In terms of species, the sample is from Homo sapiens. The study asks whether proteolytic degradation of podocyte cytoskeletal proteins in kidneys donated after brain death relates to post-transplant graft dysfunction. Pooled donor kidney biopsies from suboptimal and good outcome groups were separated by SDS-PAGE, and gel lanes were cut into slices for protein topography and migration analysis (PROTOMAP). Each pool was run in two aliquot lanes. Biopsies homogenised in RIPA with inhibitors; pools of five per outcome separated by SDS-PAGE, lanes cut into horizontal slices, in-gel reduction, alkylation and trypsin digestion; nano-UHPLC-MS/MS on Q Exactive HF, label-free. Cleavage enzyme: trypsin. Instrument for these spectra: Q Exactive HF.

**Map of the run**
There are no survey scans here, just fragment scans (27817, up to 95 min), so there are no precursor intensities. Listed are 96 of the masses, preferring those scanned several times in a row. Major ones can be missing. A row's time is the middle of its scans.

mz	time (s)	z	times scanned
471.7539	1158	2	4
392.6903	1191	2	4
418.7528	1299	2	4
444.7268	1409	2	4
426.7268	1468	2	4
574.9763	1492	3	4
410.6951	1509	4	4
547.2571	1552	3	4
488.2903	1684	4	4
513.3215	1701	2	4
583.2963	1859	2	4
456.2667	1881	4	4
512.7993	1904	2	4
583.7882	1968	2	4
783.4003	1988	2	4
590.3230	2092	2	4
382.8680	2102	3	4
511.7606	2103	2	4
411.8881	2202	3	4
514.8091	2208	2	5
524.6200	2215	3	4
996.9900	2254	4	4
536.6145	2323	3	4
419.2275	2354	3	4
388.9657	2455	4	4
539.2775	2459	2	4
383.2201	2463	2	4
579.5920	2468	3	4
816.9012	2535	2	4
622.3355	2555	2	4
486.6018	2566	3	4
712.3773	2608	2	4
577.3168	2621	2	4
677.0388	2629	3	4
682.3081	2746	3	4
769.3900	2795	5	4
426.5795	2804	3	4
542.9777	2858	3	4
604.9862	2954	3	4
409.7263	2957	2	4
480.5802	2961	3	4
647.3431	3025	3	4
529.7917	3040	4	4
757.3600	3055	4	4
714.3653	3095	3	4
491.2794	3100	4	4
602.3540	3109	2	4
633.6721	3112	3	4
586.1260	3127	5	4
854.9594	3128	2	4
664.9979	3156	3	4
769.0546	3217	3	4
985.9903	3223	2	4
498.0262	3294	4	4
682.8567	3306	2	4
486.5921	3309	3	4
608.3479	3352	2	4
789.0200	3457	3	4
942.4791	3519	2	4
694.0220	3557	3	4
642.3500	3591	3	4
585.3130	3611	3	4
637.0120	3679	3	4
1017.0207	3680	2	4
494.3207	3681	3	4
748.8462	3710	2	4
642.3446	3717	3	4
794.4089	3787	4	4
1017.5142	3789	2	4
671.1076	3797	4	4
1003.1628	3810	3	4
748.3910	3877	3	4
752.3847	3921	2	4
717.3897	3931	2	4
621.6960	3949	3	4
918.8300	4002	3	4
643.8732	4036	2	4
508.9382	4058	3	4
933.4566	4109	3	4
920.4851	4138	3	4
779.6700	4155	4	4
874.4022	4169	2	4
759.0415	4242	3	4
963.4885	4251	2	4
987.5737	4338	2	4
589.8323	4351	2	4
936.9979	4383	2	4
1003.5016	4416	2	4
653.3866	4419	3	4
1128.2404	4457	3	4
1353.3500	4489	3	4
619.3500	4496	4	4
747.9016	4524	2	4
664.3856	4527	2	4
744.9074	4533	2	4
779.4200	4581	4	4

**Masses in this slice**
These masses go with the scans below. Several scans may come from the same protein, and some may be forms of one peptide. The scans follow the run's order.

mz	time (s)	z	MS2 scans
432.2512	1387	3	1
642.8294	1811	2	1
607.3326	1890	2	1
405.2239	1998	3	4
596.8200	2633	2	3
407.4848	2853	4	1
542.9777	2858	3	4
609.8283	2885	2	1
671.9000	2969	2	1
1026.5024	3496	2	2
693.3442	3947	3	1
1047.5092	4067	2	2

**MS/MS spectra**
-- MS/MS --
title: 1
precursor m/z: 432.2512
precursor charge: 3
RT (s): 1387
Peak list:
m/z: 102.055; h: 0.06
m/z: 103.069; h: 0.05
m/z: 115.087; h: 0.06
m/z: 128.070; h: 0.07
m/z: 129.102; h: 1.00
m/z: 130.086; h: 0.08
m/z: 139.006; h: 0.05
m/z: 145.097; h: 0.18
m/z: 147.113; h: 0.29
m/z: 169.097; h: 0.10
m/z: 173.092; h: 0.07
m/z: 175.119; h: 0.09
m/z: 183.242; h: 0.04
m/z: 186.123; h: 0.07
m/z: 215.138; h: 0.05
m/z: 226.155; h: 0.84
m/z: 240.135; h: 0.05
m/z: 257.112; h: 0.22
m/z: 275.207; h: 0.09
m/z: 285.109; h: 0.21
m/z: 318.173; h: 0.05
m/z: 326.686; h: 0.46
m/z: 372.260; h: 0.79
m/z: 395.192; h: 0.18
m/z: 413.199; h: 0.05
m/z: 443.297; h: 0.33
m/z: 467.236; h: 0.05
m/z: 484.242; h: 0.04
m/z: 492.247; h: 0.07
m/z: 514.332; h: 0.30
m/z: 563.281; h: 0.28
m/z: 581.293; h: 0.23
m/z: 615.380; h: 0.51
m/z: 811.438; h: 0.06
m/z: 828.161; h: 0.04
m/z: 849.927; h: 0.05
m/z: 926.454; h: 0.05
Marked peaks: 147.113 y1, 275.207 y2, 372.260 y3, 443.297 y4, 514.332 y5, 615.380 y6, 285.109 b2, 413.199 b3, 581.293 b5, 129.102 y1-H2O, 130.086 y1-NH3, 395.192 b3-H2O, 492.247 b4-H2O, 563.281 b5-H2O, 128.070 a1, 257.112 a2, 145.097 internal TA-CO, 169.097 internal PA, 173.092 internal TA, 226.155 internal KP, 240.135 internal AAP, 102.055 imm(E)
Peptide candidates:
  [Delta:H(2)C(2)]-EEKPAVTAAPKK | probable, 85%
  none of these | unlikely, 15%
Source protein: Alpha-crystallin B chain (CRYAB, P02511)

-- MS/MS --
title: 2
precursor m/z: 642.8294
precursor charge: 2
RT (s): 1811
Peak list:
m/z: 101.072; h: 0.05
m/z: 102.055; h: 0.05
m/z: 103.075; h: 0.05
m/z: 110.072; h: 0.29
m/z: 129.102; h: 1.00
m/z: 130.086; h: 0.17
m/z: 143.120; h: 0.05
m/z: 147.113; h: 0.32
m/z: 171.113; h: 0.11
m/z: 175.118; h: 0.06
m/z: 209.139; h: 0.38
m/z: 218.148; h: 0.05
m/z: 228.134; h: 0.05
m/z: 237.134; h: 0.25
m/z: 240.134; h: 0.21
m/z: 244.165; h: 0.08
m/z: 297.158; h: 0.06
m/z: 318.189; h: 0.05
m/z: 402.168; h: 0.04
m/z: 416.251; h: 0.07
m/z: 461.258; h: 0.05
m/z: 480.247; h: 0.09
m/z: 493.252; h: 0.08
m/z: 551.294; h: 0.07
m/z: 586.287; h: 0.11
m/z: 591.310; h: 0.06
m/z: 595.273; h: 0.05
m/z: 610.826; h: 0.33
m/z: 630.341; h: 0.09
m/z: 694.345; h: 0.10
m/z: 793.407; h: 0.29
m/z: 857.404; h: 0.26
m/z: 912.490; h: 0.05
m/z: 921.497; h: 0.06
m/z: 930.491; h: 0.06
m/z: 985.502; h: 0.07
Marked peaks: 147.113 y1, 480.247 y4, 595.273 y5, 694.345 y6, 857.404 y7, 985.502 y8, 493.252 y8^2, 586.287 y10^2, 171.113 b2, 591.310 b5, 129.102 y1-H2O, 130.086 y1-NH3, 416.251 y4-CH4SO, 630.341 y6-CH4SO, 793.407 y7-CH4SO, 921.497 y8-CH4SO, 461.258 y8-CH4SO^2, 143.120 a2, 610.826 precursor-CH4SO^2, 102.055 imm(E)
Peptide candidates:
  IGEKYVDM[Oxidation]SVK | confident, 99%
Source protein: ATP synthase peripheral stalk subunit OSCP, mitochondrial (ATP5PO, P48047)

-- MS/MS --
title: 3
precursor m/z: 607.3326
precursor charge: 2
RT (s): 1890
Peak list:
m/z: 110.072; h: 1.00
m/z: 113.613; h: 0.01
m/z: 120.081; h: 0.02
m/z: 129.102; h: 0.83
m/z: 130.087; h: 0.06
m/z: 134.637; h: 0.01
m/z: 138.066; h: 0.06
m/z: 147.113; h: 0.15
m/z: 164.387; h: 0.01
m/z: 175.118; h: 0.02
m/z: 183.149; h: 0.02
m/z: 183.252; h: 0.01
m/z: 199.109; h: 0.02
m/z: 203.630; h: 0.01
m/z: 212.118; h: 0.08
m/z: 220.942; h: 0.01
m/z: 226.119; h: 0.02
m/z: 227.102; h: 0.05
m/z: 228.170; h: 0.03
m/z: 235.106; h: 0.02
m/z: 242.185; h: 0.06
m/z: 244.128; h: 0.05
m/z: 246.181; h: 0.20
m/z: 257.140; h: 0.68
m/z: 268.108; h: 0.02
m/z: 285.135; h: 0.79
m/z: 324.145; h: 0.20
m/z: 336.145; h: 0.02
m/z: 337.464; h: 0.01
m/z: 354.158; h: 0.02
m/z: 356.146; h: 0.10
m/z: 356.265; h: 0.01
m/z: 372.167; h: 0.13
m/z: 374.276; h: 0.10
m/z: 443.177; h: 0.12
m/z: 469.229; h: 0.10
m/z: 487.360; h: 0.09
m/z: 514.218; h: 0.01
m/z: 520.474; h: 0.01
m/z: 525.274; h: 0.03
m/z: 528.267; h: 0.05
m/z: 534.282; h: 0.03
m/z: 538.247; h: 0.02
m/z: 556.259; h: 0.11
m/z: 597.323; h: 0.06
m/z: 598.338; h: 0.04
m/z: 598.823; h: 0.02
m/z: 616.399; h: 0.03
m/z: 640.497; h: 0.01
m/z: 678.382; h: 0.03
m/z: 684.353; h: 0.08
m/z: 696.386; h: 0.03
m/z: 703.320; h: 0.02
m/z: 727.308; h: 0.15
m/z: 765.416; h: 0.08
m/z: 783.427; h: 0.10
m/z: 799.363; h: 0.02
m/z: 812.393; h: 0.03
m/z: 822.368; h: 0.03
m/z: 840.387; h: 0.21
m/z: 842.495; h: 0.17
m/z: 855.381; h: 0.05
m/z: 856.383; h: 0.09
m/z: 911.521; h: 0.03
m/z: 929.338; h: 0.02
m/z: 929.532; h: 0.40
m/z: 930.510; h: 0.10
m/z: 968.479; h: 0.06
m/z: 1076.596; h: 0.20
Marked peaks: 147.113 y1, 246.181 y2, 374.276 y3, 487.360 y4, 616.399 y5, 842.495 y7, 929.532 y8, 1076.596 y9, 285.135 b2, 372.167 b3, 727.308 b6, 840.387 b7, 968.479 b8, 534.282 b9^2, 129.102 y1-H2O, 130.087 y1-NH3, 228.170 y2-H2O, 356.265 y3-H2O, 911.521 y8-H2O, 354.158 b3-H2O, 822.368 b7-H2O, 525.274 b9-H2O^2, 257.140 a2, 812.393 a7, 598.823 precursor-NH3^2, 199.109 internal PE-CO, 227.102 internal PE, 235.106 internal FS, 242.185 internal LK, 356.146 internal PEE, 443.177 internal SPEE, 469.229 internal PEEL, 597.323 internal PEELK, 110.072 imm(H), 120.081 imm(F)
Peptide candidates:
  HFSPEELKVK | confident, 99%
Source protein: Alpha-crystallin B chain (CRYAB, P02511)

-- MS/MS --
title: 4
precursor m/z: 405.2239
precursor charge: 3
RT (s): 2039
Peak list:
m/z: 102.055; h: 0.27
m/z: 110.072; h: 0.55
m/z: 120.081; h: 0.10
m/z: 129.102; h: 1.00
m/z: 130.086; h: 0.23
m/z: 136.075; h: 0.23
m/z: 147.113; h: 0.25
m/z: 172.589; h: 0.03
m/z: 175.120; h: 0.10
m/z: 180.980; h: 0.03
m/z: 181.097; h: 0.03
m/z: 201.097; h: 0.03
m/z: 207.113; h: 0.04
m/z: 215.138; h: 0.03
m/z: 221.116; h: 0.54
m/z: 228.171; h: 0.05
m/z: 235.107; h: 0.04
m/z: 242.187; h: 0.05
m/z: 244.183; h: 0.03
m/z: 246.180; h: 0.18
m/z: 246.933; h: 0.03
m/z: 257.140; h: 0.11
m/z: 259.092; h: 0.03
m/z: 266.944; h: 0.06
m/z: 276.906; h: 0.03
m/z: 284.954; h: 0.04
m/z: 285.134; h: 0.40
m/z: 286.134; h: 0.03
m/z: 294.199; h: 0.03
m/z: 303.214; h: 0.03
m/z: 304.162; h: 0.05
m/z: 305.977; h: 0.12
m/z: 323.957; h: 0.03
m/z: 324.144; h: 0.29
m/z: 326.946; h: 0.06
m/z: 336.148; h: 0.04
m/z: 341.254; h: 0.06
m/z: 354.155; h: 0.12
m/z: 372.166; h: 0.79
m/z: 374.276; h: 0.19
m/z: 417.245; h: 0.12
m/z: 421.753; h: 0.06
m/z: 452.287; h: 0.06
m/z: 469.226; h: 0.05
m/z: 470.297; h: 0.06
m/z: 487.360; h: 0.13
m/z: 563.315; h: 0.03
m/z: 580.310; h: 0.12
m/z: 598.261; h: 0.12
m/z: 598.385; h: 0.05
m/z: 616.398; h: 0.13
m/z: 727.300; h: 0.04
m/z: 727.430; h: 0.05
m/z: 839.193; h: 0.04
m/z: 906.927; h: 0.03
Same neutral mass as scan 3, in a different charge state, but 2 min later. The peaks in common include scan 3's b2, b3, b6, y1, y2, y3, y4 and y5.
Marked peaks: 147.113 y1, 246.180 y2, 374.276 y3, 487.360 y4, 244.183 y4^2, 616.398 y5, 421.753 y7^2, 285.134 b2, 372.166 b3, 598.261 b5, 727.300 b6, 129.102 y1-H2O, 130.086 y1-NH3, 228.171 y2-H2O, 598.385 y5-H2O, 727.430 y6-H2O, 354.155 b3-H2O, 257.140 a2, 207.113 internal FS-CO, 235.107 internal FS, 242.187 internal LK, 259.092 internal EE, 341.254 internal LKV, 469.226 internal PEEL, 470.297 internal ELKV, 102.055 imm(E), 110.072 imm(H), 120.081 imm(F)
Peptide candidates:
  HFSPEELKVK | confident, 99%
Source protein: Alpha-crystallin B chain (CRYAB, P02511)

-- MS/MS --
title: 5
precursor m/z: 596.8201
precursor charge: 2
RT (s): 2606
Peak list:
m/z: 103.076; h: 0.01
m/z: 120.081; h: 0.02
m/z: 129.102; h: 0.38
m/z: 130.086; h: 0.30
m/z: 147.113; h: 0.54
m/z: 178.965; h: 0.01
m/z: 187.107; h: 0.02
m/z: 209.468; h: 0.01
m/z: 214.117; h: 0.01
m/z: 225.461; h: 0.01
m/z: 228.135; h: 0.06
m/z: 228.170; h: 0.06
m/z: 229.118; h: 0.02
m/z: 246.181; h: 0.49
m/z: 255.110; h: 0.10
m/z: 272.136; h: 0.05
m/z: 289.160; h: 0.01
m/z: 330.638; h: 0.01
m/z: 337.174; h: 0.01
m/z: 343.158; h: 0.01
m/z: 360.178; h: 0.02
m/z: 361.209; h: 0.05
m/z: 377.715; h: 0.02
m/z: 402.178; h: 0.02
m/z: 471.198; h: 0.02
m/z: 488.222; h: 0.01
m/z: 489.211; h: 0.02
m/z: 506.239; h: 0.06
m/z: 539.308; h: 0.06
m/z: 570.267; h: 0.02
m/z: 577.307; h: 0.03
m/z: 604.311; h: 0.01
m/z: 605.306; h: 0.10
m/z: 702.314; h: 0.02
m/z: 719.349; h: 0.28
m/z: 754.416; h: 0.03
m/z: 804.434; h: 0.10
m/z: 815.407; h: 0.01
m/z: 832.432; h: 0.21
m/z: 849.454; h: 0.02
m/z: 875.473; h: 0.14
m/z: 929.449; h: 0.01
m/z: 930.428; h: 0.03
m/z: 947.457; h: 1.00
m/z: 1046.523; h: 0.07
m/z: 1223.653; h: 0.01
Marked peaks: 147.113 y1, 246.181 y2, 361.209 y3, 539.308 y9^2, 272.136 b2, 506.239 b4, 605.306 b5, 719.349 b6, 360.178 b6^2, 832.432 b7, 947.457 b8, 1046.523 b9, 129.102 y1-H2O, 130.086 y1-NH3, 228.170 y2-H2O, 255.110 b2-NH3, 402.178 b3-NH3, 488.222 b4-H2O, 489.211 b4-NH3, 702.314 b6-NH3, 815.407 b7-NH3, 929.449 b8-H2O, 930.428 b8-NH3, 577.307 a5, 804.434 a7, 187.107 internal SV, 214.117 internal VN, 228.135 internal NL, 229.118 internal LD, 120.081 imm(F)
Peptide candidates:
  DRFSVNLDVK | confident, 99%
Source protein: Alpha-crystallin B chain (CRYAB, P02511)

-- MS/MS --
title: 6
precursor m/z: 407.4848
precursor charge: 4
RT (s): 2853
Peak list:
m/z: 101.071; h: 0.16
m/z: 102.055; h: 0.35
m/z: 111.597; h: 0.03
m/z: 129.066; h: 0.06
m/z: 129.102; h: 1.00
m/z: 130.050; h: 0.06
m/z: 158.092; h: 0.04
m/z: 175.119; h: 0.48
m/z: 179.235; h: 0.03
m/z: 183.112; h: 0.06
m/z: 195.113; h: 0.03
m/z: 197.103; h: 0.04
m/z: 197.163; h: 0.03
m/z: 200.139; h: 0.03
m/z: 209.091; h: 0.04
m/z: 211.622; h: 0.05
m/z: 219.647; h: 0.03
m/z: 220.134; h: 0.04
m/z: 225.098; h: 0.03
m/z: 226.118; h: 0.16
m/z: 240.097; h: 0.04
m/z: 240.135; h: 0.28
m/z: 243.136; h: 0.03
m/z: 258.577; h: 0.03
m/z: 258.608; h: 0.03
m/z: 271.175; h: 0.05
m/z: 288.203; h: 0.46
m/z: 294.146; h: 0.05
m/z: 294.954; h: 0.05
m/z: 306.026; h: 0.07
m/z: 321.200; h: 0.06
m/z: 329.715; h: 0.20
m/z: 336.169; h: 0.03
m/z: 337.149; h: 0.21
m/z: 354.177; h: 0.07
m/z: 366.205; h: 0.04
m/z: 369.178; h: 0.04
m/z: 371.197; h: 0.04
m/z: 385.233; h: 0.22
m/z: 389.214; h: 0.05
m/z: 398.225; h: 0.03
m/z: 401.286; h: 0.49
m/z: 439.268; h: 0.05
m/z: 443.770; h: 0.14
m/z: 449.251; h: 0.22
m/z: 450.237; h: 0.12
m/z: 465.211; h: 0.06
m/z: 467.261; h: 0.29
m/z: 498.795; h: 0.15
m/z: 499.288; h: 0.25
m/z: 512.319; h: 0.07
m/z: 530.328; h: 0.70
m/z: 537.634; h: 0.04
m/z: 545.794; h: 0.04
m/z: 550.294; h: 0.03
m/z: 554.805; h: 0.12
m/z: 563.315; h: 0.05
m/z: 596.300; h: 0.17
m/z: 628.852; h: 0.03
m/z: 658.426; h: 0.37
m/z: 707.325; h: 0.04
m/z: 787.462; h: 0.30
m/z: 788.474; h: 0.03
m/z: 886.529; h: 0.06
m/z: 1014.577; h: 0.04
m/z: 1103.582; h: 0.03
Marked peaks: 175.119 y1, 288.203 y2, 401.286 y3, 530.328 y4, 658.426 y5, 329.715 y5^2, 787.462 y6, 886.529 y7, 443.770 y7^2, 1014.577 y8, 628.852 y10^2, 371.197 b3, 158.092 y1-NH3, 271.175 y2-NH3, 512.319 y4-H2O, 321.200 y5-NH3^2, 385.233 y6-H2O^2, 498.795 y8-H2O^2, 499.288 y8-NH3^2, 563.315 y9-H2O^2, 225.098 b2-H2O, 354.177 b3-NH3, 467.261 b4-NH3, 596.300 b5-NH3, 101.071 a1, 102.055 imm(E)
Peptide candidates:
  QNKLEQVEKELLR | confident, 99%
Source protein: ATP synthase peripheral stalk subunit OSCP, mitochondrial (ATP5PO, P48047)

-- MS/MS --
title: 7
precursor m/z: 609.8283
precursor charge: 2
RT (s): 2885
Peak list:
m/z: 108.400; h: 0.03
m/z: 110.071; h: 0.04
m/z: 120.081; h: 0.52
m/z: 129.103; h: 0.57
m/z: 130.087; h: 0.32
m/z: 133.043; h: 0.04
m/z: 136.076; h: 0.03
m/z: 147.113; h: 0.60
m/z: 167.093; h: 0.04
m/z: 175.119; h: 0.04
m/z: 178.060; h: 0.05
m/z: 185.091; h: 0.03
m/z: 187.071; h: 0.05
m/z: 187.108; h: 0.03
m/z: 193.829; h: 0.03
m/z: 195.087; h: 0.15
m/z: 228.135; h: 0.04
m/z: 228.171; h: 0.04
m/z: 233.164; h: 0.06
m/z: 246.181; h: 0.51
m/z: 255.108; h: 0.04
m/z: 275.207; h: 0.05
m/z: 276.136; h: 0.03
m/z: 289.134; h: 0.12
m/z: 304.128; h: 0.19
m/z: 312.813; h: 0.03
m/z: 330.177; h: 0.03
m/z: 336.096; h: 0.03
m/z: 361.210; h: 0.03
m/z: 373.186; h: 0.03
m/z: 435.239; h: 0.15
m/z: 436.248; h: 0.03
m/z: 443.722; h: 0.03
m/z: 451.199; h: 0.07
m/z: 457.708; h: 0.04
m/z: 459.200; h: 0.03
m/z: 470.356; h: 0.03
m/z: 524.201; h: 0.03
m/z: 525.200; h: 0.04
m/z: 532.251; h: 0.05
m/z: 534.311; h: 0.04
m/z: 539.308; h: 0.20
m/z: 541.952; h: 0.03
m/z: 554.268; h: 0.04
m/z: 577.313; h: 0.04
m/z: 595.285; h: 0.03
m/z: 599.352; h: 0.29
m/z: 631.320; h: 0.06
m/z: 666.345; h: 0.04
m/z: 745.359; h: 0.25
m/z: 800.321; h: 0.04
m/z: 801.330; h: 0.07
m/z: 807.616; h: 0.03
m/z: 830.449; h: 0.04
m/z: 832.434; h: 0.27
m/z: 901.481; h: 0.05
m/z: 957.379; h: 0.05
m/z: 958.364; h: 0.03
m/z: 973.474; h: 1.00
Marked peaks: 147.113 y1, 246.181 y2, 361.210 y3, 539.308 y9^2, 532.251 b4, 631.320 b5, 745.359 b6, 373.186 b6^2, 973.474 b8, 129.103 y1-H2O, 130.087 y1-NH3, 228.171 y2-H2O, 187.108 internal SV, 228.135 internal NL, 120.081 imm(F)
Peptide candidates:
  [Delta:H(2)C(2)]-DRFSVNLDVK | possible, 45%
  none of these | possible, 55%
Source protein: Alpha-crystallin B chain (CRYAB, P02511), if the peptide is right

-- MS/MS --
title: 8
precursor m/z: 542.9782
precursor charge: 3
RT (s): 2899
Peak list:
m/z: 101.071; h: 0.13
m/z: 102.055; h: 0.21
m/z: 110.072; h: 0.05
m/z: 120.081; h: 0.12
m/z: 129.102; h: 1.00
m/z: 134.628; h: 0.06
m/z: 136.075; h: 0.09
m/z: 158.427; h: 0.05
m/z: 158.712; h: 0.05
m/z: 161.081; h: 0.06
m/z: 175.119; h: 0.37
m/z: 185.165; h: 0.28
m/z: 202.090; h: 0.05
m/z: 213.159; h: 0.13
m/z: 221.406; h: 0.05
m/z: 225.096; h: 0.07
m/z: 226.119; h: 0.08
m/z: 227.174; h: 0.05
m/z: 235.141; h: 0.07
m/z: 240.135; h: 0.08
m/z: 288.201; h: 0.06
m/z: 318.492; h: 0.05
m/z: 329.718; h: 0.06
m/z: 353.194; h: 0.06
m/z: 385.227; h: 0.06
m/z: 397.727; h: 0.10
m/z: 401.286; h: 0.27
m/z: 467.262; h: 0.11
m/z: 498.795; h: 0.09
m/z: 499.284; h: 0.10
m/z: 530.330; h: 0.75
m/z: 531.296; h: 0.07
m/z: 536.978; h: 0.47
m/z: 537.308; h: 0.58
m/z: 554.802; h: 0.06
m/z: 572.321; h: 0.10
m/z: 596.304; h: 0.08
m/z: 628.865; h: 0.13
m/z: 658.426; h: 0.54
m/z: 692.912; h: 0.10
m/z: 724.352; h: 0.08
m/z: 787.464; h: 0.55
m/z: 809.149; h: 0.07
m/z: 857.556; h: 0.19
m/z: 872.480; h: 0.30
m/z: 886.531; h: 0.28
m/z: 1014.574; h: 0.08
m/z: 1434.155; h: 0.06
Same neutral mass as scan 6, in a different charge state. Shared peaks include that scan's y2, y3, y4, y5, y5^2, y6, y7 and y10^2.
Marked peaks: 175.119 y1, 288.201 y2, 401.286 y3, 530.330 y4, 658.426 y5, 329.718 y5^2, 787.464 y6, 886.531 y7, 572.321 y9^2, 628.865 y10^2, 692.912 y11^2, 385.227 y6-H2O^2, 498.795 y8-H2O^2, 499.284 y8-NH3^2, 225.096 b2-H2O, 353.194 b3-H2O, 467.262 b4-NH3, 596.304 b5-NH3, 724.352 b6-NH3, 101.071 a1, 536.978 precursor-H2O^3, 537.308 precursor-NH3^3, 227.174 internal LL, 102.055 imm(E)
Peptide candidates:
  QNKLEQVEKELLR | confident, 99%
Source protein: ATP synthase peripheral stalk subunit OSCP, mitochondrial (ATP5PO, P48047)

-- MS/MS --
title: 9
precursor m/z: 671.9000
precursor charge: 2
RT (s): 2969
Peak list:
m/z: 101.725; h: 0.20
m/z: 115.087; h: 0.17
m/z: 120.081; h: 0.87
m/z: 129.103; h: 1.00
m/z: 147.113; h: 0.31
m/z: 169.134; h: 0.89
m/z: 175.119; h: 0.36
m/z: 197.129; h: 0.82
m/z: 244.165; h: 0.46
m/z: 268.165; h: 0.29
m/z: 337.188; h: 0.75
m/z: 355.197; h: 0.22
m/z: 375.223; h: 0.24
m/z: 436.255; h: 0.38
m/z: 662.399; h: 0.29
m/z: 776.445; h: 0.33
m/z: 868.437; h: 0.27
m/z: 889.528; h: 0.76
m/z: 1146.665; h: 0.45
Marked peaks: 175.119 y1, 662.399 y5, 776.445 y6, 889.528 y7, 1146.665 y10, 197.129 b2, 268.165 b3, 355.197 b4, 337.188 b4-H2O, 436.255 b5-H2O, 169.134 a2
Peptide candidates:
  [Delta:H(2)C(2)]-VAASVLNPYVKR | probable, 85%
  none of these | unlikely, 15%
Source protein: ATP synthase peripheral stalk subunit OSCP, mitochondrial (ATP5PO, P48047)

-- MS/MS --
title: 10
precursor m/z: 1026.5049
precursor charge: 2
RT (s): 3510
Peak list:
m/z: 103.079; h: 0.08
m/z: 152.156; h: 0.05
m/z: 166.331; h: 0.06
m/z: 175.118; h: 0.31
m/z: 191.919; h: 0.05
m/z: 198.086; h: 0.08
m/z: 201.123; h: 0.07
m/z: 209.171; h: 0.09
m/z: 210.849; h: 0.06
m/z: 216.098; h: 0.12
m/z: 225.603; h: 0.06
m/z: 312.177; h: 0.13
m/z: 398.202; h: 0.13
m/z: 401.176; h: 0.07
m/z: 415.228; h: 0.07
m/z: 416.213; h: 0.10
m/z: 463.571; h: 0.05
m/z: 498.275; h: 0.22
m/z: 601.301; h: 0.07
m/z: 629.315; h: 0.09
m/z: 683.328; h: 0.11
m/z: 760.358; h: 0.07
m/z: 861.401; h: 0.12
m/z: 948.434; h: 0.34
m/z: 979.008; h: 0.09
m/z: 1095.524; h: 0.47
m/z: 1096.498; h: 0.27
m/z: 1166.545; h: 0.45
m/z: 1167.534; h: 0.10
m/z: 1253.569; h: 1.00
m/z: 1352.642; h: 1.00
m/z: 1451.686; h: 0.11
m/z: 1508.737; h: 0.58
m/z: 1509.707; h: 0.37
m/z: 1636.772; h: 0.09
Marked peaks: 175.118 y1, 312.177 y2, 498.275 y4, 629.315 y5, 760.358 y6, 861.401 y7, 948.434 y8, 1166.545 y10, 1253.569 y11, 1352.642 y12, 1451.686 y13, 1508.737 y14, 1636.772 y15, 201.123 b2, 416.213 b4, 601.301 b6, 398.202 b4-H2O, 683.328 b7-NH3, 198.086 internal NT-H2O, 216.098 internal NT, 401.176 internal NTQG
Peptide candidates:
  LSNTQGVVSAFSTMMSVHR | confident, 99%
Source protein: ATP synthase peripheral stalk subunit OSCP, mitochondrial (ATP5PO, P48047)

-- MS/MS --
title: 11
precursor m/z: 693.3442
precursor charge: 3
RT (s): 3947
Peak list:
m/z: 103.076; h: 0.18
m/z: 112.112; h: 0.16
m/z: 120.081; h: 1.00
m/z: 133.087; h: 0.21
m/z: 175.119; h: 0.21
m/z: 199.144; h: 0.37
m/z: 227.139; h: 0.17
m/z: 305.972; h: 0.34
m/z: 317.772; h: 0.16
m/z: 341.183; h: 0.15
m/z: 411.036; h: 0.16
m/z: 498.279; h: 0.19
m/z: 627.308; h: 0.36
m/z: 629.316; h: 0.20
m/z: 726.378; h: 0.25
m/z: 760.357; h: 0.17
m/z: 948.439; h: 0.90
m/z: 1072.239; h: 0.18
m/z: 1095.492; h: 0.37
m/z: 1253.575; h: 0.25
Relative to scan 10, this peptide measures about 26.02 Da heavier. Recurring here: scan 10's y1, y4, y5, y6, y8 and y11. Shifted by that mass: scan 10's b2 to 227.139, b6 to 627.308.
Marked peaks: 175.119 y1, 498.279 y4, 629.316 y5, 760.357 y6, 948.439 y8, 1253.575 y11, 227.139 b2, 341.183 b3, 627.308 b6, 726.378 b7, 112.112 a1, 199.144 a2, 120.081 imm(F)
Peptide candidates:
  [Delta:H(2)C(2)]-LSNTQGVVSAFSTMMSVHR | probable, 90%
Source protein: ATP synthase peripheral stalk subunit OSCP, mitochondrial (ATP5PO, P48047)

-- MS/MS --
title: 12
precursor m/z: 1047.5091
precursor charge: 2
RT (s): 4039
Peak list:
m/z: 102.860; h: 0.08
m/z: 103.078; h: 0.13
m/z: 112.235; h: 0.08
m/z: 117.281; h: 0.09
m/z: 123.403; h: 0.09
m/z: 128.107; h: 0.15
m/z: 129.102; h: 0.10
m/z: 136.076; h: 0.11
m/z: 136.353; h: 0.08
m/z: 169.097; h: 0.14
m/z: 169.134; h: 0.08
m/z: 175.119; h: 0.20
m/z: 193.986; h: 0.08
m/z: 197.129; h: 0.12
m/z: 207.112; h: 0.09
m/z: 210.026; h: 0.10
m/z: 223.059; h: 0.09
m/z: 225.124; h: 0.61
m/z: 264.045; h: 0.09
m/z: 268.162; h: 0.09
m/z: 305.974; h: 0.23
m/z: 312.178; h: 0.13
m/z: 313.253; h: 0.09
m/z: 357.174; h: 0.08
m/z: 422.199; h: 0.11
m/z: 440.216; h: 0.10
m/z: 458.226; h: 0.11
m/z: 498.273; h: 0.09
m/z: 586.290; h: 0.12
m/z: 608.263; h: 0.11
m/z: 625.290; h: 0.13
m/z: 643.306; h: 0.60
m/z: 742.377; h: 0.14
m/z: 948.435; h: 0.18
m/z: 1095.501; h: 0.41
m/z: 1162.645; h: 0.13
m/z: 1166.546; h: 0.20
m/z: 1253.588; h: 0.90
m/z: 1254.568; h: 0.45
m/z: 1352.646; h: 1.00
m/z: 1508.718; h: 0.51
Compared with scan 10, this peptide measures about 42.01 Da heavier. Recurring here: that scan's y1, y2, y4, y8, y10, y11, y12 and y14. Shifted by that mass: scan 10's b4 to 458.226, b6 to 643.306.
Marked peaks: 175.119 y1, 312.178 y2, 498.273 y4, 948.435 y8, 1095.501 y9, 1166.546 y10, 1253.588 y11, 1352.646 y12, 1508.718 y14, 357.174 b3, 458.226 b4, 586.290 b5, 643.306 b6, 742.377 b7, 225.124 b2-H2O, 440.216 b4-H2O, 625.290 b6-H2O, 128.107 a1
Peptide candidates:
  [Acetyl]-LSNTQGVVSAFSTMMSVHR | probable, 90%
Source protein: ATP synthase peripheral stalk subunit OSCP, mitochondrial (ATP5PO, P48047)

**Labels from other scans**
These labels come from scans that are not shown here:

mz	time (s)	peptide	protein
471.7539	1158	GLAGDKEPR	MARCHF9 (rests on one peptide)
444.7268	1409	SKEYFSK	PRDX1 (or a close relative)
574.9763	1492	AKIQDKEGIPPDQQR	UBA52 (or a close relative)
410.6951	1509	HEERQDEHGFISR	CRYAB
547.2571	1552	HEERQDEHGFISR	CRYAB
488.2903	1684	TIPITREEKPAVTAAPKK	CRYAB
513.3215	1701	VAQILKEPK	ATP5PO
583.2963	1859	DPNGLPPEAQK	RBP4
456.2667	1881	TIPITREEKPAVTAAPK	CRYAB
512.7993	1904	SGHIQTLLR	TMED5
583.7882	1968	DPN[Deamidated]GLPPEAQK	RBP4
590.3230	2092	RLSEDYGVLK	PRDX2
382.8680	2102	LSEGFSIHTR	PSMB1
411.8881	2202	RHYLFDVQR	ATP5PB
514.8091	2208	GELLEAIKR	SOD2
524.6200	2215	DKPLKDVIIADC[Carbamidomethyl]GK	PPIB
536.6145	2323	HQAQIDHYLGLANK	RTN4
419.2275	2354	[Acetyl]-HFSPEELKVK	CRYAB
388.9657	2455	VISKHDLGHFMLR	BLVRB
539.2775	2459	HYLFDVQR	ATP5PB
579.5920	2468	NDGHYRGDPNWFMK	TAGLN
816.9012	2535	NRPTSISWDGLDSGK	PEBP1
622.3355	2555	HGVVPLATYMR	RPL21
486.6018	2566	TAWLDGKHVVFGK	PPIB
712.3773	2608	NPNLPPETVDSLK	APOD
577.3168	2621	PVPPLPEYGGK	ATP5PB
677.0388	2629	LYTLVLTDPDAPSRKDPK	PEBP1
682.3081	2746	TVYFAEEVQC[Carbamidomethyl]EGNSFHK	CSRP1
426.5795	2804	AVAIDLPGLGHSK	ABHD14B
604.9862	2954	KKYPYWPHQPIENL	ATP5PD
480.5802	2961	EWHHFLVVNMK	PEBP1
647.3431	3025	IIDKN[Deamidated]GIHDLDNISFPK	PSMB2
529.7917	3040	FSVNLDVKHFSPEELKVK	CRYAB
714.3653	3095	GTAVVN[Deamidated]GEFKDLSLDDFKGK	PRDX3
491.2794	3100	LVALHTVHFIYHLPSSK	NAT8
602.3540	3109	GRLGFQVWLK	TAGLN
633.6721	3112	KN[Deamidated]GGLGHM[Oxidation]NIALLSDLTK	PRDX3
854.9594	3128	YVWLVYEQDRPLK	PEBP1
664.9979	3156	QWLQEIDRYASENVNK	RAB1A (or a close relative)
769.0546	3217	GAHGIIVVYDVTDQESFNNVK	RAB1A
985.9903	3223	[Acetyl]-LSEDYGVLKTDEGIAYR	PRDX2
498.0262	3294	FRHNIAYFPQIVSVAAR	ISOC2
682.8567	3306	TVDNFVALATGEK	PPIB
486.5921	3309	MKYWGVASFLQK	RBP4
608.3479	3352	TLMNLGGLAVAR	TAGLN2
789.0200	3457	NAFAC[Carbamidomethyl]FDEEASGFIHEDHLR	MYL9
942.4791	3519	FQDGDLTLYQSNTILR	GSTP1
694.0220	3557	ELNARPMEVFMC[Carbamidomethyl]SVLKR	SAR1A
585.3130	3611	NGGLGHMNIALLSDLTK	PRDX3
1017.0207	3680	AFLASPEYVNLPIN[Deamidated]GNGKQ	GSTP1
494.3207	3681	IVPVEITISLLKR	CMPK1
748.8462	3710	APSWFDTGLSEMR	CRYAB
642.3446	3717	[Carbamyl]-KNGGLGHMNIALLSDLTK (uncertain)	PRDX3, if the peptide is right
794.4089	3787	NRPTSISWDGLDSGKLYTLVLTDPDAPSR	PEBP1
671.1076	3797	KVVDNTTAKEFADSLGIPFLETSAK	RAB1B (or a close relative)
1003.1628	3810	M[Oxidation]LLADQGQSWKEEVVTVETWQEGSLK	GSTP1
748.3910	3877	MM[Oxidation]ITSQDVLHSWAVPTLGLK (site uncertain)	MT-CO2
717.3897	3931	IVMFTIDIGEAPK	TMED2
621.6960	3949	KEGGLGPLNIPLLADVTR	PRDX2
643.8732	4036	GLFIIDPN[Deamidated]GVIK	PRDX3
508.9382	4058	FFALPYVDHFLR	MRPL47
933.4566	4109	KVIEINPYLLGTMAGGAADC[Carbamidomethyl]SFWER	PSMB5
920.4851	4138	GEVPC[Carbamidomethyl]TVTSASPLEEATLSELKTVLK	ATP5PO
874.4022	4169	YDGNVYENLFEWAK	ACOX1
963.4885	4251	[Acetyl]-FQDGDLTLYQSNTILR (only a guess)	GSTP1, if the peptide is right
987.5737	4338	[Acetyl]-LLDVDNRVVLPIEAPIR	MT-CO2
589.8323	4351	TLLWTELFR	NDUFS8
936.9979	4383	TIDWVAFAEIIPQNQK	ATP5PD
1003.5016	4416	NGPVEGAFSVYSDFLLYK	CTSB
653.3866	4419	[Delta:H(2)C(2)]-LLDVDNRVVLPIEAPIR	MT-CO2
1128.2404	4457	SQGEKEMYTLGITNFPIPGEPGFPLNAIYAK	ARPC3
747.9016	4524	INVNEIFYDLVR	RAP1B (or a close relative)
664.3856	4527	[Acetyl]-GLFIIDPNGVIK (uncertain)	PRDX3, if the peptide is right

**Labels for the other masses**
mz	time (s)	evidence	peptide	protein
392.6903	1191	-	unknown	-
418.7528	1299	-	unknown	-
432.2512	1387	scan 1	[Delta:H(2)C(2)]-EEKPAVTAAPKK	CRYAB
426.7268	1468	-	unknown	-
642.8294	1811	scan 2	IGEKYVDM[Oxidation]SVK	ATP5PO
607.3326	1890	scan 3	HFSPEELKVK	CRYAB
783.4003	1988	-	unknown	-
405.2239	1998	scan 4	HFSPEELKVK	CRYAB
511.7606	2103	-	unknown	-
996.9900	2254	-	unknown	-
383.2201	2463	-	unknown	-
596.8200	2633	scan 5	DRFSVNLDVK	CRYAB
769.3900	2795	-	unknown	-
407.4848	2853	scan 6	QNKLEQVEKELLR	ATP5PO
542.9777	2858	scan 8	QNKLEQVEKELLR	ATP5PO
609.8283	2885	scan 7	[Delta:H(2)C(2)]-DRFSVNLDVK (only a guess)	CRYAB, if the peptide is right
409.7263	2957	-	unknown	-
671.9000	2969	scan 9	[Delta:H(2)C(2)]-VAASVLNPYVKR	ATP5PO
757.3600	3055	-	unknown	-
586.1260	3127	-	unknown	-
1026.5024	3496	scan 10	LSNTQGVVSAFSTMMSVHR	ATP5PO
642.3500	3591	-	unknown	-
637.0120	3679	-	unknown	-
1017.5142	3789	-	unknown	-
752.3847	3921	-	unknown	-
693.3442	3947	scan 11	[Delta:H(2)C(2)]-LSNTQGVVSAFSTMMSVHR	ATP5PO
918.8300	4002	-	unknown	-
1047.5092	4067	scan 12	[Acetyl]-LSNTQGVVSAFSTMMSVHR	ATP5PO
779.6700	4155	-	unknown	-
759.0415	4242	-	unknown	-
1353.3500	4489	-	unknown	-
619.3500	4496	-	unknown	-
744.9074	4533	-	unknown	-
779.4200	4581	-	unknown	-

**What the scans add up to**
- Scans 1, 3, 4 and 5: 3 peptides of Alpha-crystallin B chain (CRYAB, P02511). These scans cover residues 73-92 and 164-175 of its 175 residues. Scan 7 may belong here too.
- Scans 2, 6, 8, 9, 10, 11 and 12: 4 peptides of ATP synthase peripheral stalk subunit OSCP, mitochondrial (ATP5PO, P48047). These scans cover residues 52-64, 74-85, 118-136 and 189-199 of its 213 residues.